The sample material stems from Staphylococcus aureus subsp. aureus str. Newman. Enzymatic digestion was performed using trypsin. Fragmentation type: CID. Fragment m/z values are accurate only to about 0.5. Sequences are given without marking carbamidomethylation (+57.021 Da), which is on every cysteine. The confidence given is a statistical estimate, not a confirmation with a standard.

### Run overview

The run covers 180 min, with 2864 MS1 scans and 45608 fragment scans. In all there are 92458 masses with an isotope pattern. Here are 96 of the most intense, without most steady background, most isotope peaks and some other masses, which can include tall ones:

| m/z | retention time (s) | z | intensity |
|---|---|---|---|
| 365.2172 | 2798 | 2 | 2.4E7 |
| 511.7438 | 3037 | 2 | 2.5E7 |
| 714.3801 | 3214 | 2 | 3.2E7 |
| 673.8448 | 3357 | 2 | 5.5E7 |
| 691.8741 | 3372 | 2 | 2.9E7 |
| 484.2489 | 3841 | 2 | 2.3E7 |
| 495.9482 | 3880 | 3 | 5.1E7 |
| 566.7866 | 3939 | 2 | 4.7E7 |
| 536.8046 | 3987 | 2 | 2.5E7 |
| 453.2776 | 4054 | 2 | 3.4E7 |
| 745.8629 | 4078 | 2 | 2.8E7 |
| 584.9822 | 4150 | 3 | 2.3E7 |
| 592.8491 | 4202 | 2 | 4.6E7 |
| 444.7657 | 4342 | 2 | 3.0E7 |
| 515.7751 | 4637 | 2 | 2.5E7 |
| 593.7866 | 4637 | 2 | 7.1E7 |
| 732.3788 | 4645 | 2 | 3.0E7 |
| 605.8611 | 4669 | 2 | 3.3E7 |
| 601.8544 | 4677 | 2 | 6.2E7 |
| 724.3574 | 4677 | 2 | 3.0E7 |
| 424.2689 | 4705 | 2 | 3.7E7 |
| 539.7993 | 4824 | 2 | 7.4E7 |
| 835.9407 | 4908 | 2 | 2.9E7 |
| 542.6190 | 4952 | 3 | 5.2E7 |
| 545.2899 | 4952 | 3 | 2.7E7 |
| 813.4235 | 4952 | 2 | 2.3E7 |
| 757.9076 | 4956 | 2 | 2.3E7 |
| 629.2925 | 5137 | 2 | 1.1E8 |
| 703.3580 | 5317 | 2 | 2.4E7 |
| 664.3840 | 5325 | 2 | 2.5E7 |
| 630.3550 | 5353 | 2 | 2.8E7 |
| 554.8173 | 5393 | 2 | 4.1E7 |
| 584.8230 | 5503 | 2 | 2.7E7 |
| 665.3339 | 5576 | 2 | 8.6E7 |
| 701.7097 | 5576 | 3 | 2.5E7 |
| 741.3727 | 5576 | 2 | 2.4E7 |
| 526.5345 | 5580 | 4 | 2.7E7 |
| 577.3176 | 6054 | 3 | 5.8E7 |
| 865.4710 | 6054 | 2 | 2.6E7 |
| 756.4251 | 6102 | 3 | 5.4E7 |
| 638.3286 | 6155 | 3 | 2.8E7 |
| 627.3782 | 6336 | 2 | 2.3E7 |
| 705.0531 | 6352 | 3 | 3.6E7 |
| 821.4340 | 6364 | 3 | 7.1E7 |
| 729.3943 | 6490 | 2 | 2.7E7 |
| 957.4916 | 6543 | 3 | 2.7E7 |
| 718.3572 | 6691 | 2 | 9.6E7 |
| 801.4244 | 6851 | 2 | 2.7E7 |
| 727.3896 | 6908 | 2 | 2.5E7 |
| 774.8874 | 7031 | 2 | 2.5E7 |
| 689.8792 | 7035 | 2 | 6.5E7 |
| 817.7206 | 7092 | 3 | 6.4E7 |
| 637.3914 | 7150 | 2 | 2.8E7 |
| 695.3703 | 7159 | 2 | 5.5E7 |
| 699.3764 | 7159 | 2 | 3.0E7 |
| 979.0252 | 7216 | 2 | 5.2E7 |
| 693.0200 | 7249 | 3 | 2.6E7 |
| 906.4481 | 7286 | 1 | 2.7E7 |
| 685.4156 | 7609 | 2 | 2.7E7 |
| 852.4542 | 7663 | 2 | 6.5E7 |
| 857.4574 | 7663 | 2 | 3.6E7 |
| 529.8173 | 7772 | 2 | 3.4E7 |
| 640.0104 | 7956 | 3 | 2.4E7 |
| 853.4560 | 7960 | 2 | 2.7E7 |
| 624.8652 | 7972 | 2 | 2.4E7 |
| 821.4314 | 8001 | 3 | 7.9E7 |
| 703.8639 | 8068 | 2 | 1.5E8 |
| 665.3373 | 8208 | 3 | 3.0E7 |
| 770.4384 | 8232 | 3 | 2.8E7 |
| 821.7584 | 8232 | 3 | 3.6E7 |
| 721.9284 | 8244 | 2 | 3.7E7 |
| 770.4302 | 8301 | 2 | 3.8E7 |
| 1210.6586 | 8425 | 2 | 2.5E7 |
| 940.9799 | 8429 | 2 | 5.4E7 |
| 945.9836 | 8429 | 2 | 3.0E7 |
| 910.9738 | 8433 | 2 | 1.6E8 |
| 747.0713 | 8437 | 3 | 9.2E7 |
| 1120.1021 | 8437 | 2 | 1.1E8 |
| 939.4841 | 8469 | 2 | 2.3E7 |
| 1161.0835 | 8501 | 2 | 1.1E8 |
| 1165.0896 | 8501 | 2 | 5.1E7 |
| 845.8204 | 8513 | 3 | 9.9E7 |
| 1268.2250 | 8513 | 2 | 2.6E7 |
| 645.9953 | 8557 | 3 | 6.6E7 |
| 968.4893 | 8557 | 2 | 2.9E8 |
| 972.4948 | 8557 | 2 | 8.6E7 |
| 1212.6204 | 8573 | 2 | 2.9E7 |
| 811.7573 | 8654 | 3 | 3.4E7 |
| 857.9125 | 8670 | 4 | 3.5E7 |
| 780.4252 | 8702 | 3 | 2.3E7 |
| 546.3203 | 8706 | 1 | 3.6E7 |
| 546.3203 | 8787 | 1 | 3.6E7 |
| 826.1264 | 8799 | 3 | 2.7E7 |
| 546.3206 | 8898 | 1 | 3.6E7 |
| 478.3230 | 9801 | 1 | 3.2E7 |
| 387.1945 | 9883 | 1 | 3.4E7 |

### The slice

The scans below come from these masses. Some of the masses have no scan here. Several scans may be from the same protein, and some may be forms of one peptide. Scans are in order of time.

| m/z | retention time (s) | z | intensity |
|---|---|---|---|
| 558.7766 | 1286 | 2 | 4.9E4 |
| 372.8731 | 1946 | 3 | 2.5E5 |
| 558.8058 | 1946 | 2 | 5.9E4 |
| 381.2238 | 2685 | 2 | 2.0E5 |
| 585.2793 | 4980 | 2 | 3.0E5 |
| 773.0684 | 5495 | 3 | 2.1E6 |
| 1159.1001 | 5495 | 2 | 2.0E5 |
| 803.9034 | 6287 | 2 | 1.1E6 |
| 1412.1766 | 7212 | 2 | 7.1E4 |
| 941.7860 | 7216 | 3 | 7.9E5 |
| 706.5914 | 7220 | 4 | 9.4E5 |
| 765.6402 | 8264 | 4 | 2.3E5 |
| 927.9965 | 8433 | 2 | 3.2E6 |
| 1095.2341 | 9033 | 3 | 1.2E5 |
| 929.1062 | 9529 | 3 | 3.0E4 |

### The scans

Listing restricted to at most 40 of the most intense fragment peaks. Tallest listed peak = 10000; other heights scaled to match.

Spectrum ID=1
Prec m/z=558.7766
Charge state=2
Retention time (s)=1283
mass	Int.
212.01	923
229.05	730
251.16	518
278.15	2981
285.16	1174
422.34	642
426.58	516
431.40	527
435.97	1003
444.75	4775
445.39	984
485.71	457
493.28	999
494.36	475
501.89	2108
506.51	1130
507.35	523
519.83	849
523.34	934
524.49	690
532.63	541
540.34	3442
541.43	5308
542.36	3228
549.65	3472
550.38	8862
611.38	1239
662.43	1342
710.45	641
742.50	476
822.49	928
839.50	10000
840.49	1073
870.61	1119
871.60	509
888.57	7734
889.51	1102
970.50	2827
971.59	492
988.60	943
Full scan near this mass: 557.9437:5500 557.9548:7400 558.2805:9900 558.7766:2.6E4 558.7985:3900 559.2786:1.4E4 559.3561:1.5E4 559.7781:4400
Top hit: NNPERVEMK
Match confidence: near certain
Peaks accounted for: {"278.15": "y2", "506.51": "y4", "662.43": "y5", "888.57": "y7", "444.75": "y7^2", "501.89": "y8^2", "229.05": "b2", "611.38": "b5", "710.45": "b6", "839.50": "b7", "970.50": "b8", "870.61": "y7-18", "435.97": "y7-18^2", "212.01": "b2-17", "822.49": "b7-17", "549.65": "precursor-18^2", "840.49": "b7 M+1", "889.51": "y7 M+1", "971.59": "b8 M+1"}

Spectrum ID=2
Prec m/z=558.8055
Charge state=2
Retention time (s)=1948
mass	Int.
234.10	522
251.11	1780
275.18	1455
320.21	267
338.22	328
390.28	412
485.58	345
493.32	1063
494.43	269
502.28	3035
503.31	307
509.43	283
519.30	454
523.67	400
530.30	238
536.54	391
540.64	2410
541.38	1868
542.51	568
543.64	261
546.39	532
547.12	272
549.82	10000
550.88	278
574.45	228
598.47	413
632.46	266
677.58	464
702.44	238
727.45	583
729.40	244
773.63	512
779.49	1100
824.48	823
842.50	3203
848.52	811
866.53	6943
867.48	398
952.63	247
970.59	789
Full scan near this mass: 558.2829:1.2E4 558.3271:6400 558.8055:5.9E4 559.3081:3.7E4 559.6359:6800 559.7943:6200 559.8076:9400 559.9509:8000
Top hit: IHSFIEDKK
Match confidence: near certain
Peaks accounted for: {"275.18": "y2", "390.28": "y3", "519.30": "y4", "632.46": "y5", "779.49": "y6", "866.53": "y7", "502.28": "y8^2", "251.11": "b2", "338.22": "b3", "598.47": "b5", "727.45": "b6", "842.50": "b7", "970.59": "b8", "848.52": "y7-18", "493.32": "y8-18^2", "320.21": "b3-18", "824.48": "b7-18", "952.63": "b8-18", "549.82": "precursor-18^2", "867.48": "y7 M+1"}

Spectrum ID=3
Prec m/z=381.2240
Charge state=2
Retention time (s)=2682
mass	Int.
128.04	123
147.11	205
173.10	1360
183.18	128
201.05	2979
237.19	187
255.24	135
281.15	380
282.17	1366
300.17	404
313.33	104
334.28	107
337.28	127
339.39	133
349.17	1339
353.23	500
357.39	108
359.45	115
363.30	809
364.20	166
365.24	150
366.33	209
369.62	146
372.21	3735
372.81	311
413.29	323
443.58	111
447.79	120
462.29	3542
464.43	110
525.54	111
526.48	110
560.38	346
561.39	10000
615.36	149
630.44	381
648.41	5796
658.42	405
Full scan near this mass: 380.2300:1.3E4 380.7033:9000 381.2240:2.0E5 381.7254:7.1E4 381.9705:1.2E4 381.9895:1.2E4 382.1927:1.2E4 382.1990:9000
Top hit: ISVLSDK
Match confidence: near certain
Peaks accounted for: {"147.11": "y1", "349.17": "y3", "462.29": "y4", "561.39": "y5", "281.15": "y5^2", "648.41": "y6", "201.05": "b2", "300.17": "b3", "413.29": "b4", "630.44": "y6-18", "282.17": "b3-18", "173.10": "a2", "372.21": "precursor-18^2"}

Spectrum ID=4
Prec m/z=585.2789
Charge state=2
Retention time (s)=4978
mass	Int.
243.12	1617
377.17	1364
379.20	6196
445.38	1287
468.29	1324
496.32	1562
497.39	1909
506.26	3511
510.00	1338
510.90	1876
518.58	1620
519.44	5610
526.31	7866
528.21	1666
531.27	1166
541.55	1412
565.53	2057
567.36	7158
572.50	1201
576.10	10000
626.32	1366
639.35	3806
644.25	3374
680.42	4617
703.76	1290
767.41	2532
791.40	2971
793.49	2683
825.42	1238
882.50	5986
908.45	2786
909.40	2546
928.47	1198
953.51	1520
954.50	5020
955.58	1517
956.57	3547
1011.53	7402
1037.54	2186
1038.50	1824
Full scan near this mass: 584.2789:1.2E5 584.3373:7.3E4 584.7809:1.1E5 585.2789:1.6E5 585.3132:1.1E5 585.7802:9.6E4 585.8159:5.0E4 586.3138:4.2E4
Top hit: SAEDQLFTMK
Match confidence: near certain
Peaks accounted for: {"379.20": "y3", "526.31": "y4", "639.35": "y5", "767.41": "y6", "882.50": "y7", "1011.53": "y8", "506.26": "y8^2", "531.27": "b5", "644.25": "b6", "791.40": "b7", "497.39": "y8-18^2", "626.32": "b6-18", "576.10": "precursor-18^2"}

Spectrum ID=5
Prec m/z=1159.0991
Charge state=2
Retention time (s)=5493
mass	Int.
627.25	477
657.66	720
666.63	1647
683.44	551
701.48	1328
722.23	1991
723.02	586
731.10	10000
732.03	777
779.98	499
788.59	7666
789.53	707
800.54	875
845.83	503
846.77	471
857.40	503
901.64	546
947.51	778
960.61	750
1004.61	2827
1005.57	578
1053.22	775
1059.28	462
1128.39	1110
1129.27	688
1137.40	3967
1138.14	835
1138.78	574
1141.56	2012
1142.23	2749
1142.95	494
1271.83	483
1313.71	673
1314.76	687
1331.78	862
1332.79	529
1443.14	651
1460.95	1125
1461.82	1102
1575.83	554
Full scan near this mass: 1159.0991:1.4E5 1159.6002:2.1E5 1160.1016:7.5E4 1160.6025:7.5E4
Top hit: LVGQTQDDEGNRGFVLTLQAR
Match confidence: near certain
Peaks accounted for: {"701.48": "y6", "800.54": "y7", "947.51": "y8", "1004.61": "y9", "1331.78": "y12", "666.63": "y12^2", "1460.95": "y13", "731.10": "y13^2", "1575.83": "y14", "788.59": "y14^2", "960.61": "y17^2", "1053.22": "y19^2", "627.25": "b6", "857.40": "b8", "683.44": "y6-18", "1314.76": "y12-17", "722.23": "y13-18^2", "1005.57": "y9 M+1", "1332.79": "y12 M+1", "1461.82": "y13 M+1"}

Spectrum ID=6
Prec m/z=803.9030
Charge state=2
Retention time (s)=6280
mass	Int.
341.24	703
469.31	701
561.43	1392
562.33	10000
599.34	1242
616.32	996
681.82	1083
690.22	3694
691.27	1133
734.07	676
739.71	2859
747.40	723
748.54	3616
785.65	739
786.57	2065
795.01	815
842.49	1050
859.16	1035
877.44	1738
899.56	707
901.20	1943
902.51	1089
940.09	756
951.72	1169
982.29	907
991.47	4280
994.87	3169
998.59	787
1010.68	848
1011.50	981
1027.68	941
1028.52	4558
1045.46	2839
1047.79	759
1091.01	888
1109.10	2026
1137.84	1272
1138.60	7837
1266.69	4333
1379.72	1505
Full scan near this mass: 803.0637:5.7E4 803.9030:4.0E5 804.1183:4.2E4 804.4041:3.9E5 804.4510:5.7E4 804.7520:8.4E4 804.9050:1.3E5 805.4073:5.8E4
Top hit: LNIQFNEGEPYFK[Label:13C(6)15N(2)]
Match confidence: near certain
Peaks accounted for: {"562.33": "y4", "748.54": "y6", "877.44": "y7", "991.47": "y8", "1138.60": "y9", "1266.69": "y10", "1379.72": "y11", "690.22": "y11^2", "747.40": "y12^2", "341.24": "b3", "469.31": "b4", "616.32": "b5", "1045.46": "b9", "599.34": "b5-17", "842.49": "b7-17", "899.56": "b8-17", "1028.52": "b9-17", "795.01": "precursor-18^2"}

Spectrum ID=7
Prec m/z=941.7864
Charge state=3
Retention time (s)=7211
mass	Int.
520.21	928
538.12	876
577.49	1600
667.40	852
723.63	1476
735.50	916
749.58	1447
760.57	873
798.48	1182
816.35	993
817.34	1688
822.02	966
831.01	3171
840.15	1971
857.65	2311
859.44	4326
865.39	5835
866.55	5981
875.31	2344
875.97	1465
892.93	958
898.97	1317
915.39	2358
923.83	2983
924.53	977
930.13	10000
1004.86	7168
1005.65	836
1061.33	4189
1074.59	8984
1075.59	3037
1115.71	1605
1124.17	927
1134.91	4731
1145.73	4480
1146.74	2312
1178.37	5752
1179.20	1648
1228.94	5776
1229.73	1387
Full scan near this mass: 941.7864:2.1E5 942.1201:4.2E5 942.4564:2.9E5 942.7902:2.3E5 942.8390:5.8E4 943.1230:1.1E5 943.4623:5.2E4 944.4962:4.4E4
Top hit: ETHTSFLGAGVYDHYAPSVVDAMISR
Match confidence: very likely
Peaks accounted for: {"577.49": "y5", "1074.59": "y10", "538.12": "y10^2", "1145.73": "y11", "723.63": "y13^2", "1004.86": "y19^2", "1061.33": "y20^2", "1134.91": "y21^2", "1178.37": "y22^2", "1228.94": "y23^2", "865.39": "y24^3", "898.97": "y25^3", "816.35": "b7", "840.15": "b15^2", "875.31": "b16^2", "923.83": "b17^2", "1124.17": "b21^2", "817.34": "b23^3", "798.48": "b7-18", "749.58": "b14-18^2", "831.01": "b15-18^2", "866.55": "b16-18^2", "1075.59": "y10 M+1", "1146.74": "y11 M+1"}

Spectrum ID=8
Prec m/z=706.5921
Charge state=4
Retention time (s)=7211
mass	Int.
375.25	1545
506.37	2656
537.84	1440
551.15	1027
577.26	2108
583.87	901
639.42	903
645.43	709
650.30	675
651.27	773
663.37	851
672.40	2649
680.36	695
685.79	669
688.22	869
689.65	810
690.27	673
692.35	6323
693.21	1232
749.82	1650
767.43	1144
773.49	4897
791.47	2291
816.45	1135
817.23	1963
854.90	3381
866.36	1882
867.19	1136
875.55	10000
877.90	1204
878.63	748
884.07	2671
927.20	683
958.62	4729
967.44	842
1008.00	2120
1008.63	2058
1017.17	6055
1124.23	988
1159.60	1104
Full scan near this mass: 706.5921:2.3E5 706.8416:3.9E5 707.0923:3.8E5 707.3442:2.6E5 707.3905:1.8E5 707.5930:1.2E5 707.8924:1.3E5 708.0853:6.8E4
The same neutral mass as scan 7, in a different charge state and at about the same time. The peaks in common include that scan's b7, b16^2, b21^2, b23^3, y5 and y10^2.
Top hit: ETHTSFLGAGVYDHYAPSVVDAMISR
Match confidence: near certain
Peaks accounted for: {"375.25": "y3", "506.37": "y4", "577.26": "y5", "692.35": "y6", "791.47": "y7", "537.84": "y10^2", "651.27": "y18^3", "816.45": "b7", "551.15": "b11^2", "690.27": "b13^2", "875.55": "b16^2", "967.44": "b18^2", "1017.17": "b19^2", "1124.23": "b21^2", "1159.60": "b22^2", "773.49": "b22^3", "817.23": "b23^3", "854.90": "b24^3", "884.07": "b25^3", "958.62": "b18-18^2", "1008.00": "b19-18^2", "693.21": "y6 M+1"}

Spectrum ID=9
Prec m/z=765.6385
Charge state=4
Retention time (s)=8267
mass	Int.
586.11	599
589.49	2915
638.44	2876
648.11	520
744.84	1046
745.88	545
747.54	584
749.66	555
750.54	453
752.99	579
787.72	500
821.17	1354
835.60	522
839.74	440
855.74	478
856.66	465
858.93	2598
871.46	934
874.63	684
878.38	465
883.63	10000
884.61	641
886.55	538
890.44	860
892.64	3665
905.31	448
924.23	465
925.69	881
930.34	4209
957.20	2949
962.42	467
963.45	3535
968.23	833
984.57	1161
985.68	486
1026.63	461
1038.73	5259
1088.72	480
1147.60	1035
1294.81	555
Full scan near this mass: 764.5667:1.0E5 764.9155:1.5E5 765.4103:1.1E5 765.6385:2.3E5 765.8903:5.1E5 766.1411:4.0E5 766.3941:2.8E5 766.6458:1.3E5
Top hit: TALLKDNDIYFPEELKSAEDQLFTMK
Match confidence: toss-up
Peaks accounted for: {"883.63": "y15^2", "589.49": "y15^3", "957.20": "y16^2", "638.44": "y16^3", "1038.73": "y17^2", "925.69": "y23^3", "963.45": "y24^3", "871.46": "b8", "984.57": "b9", "1147.60": "b10", "1294.81": "b11", "985.68": "b9 M+1"}

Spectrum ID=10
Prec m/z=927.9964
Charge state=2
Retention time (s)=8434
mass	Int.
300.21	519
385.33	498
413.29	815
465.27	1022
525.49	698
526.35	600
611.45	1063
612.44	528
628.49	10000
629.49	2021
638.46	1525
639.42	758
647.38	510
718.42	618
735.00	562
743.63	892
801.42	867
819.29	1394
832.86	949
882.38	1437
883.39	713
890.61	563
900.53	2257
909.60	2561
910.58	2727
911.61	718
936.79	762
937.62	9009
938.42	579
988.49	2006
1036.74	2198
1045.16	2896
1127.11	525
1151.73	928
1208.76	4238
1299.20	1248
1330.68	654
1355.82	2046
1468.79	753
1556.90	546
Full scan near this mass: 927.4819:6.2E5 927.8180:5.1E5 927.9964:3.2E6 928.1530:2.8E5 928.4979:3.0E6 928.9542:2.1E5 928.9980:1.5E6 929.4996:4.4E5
Top hit: SIGELFGDVPSDILLNR[Label:13C(6)15N(4)]
Match confidence: near certain
Peaks accounted for: {"525.49": "y4", "638.46": "y5", "937.62": "y8", "1036.74": "y9", "1151.73": "y10", "1208.76": "y11", "1355.82": "y12", "1468.79": "y13", "735.00": "y13^2", "647.38": "b6", "1330.68": "b13", "1556.90": "b15", "801.42": "b8-18", "900.53": "b9-18", "890.61": "a9", "819.29": "y15-18^2 or b8", "639.42": "y5 M+1"}

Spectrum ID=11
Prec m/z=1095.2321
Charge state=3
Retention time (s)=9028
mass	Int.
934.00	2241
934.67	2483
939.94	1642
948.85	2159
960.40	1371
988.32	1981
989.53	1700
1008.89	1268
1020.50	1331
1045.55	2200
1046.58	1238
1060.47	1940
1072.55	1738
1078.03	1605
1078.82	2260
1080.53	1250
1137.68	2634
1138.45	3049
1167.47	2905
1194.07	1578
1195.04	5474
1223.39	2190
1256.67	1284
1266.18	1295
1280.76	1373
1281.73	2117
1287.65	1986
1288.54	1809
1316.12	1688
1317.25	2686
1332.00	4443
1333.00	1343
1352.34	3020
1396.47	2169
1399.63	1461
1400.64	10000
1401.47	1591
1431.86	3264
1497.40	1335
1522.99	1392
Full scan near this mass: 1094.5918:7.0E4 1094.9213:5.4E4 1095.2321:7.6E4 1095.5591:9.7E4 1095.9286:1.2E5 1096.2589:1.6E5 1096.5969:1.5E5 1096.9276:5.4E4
Top hit: LEDQPQWINALGDFIQ[Deamidated]AVPERVDALVMSK
Match confidence: long shot
Could also be: LEDQPQWLNALGDFIQ[Deamidated]AVPERVDALVMSK, long shot; LEDQPQWIN[Deamidated]ALGDFIQAVPERVDALVMSK, long shot; LEDQPQWINALGDFIQAVPERVDALVMSK as its M+1 isotope, long shot
Peaks accounted for (top candidate): {"960.40": "y17^2", "1080.53": "y20^2", "1137.68": "y21^2", "1194.07": "y22^2", "1287.65": "y23^2", "1399.63": "y25^2", "1020.50": "b18^2"}

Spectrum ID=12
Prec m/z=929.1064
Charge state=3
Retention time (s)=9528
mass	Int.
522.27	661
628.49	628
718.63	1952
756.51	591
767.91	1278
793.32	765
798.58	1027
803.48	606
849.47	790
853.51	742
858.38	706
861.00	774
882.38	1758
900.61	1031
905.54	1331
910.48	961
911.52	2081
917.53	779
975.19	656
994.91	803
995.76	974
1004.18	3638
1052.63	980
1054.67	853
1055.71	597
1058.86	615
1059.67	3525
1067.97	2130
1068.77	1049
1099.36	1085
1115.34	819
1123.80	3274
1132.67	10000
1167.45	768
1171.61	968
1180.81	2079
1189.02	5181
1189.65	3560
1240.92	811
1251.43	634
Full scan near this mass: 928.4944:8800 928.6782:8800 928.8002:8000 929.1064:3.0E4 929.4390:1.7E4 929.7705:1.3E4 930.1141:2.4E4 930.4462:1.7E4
Top hit: no confident match

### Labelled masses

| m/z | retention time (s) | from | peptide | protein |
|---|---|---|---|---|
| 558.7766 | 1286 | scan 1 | NNPERVEMK | rpmG3 |
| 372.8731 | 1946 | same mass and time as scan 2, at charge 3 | IHSFIEDKK | a variant or close relative of gcvPA |
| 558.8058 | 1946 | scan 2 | IHSFIEDKK | a variant or close relative of gcvPA |
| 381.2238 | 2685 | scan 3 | ISVLSDK | Glycosyl transferase group 2 family protein (A0A0H3KA99) |
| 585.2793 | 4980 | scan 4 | SAEDQLFTMK | Glycosyl transferase group 2 family protein (A0A0H3KA99) |
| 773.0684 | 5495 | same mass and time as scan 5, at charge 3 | LVGQTQDDEGNRGFVLTLQAR | gcvPA |
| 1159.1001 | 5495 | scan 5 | LVGQTQDDEGNRGFVLTLQAR | gcvPA |
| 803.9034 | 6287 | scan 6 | LNIQFNEGEPYFK[Label:13C(6)15N(2)] | Glycosyl transferase group 2 family protein (A0A0H3KA99) |
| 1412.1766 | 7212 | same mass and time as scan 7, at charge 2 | ETHTSFLGAGVYDHYAPSVVDAMISR | gcvPA |
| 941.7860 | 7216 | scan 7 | ETHTSFLGAGVYDHYAPSVVDAMISR | gcvPA |
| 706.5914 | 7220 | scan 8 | ETHTSFLGAGVYDHYAPSVVDAMISR | gcvPA |
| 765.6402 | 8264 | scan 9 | TALLKDNDIYFPEELKSAEDQLFTMK (uncertain) | Glycosyl transferase group 2 family protein (A0A0H3KA99), if the peptide is right |
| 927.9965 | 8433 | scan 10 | SIGELFGDVPSDILLNR[Label:13C(6)15N(4)] | gcvPA |
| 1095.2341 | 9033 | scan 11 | LEDQPQWINALGDFIQ[Deamidated]AVPERVDALVMSK (only a guess) | Glycosyl transferase group 2 family protein (A0A0H3KA99), if the peptide is right |
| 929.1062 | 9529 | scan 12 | not assigned | - |

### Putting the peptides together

- Scans 2, 5, 7, 8 and 10: 4 peptides of Probable glycine dehydrogenase (decarboxylating) subunit 1 (gcvPA, P64217) or of its close relatives.
- Scans 3, 4 and 6: 3 peptides of Glycosyl transferase group 2 family protein (NWMN_0192, A0A0H3KA99). These scans cover residues 175-184, 192-198 and 334-346 of its 573 residues. Scans 9 and 11 may belong here too.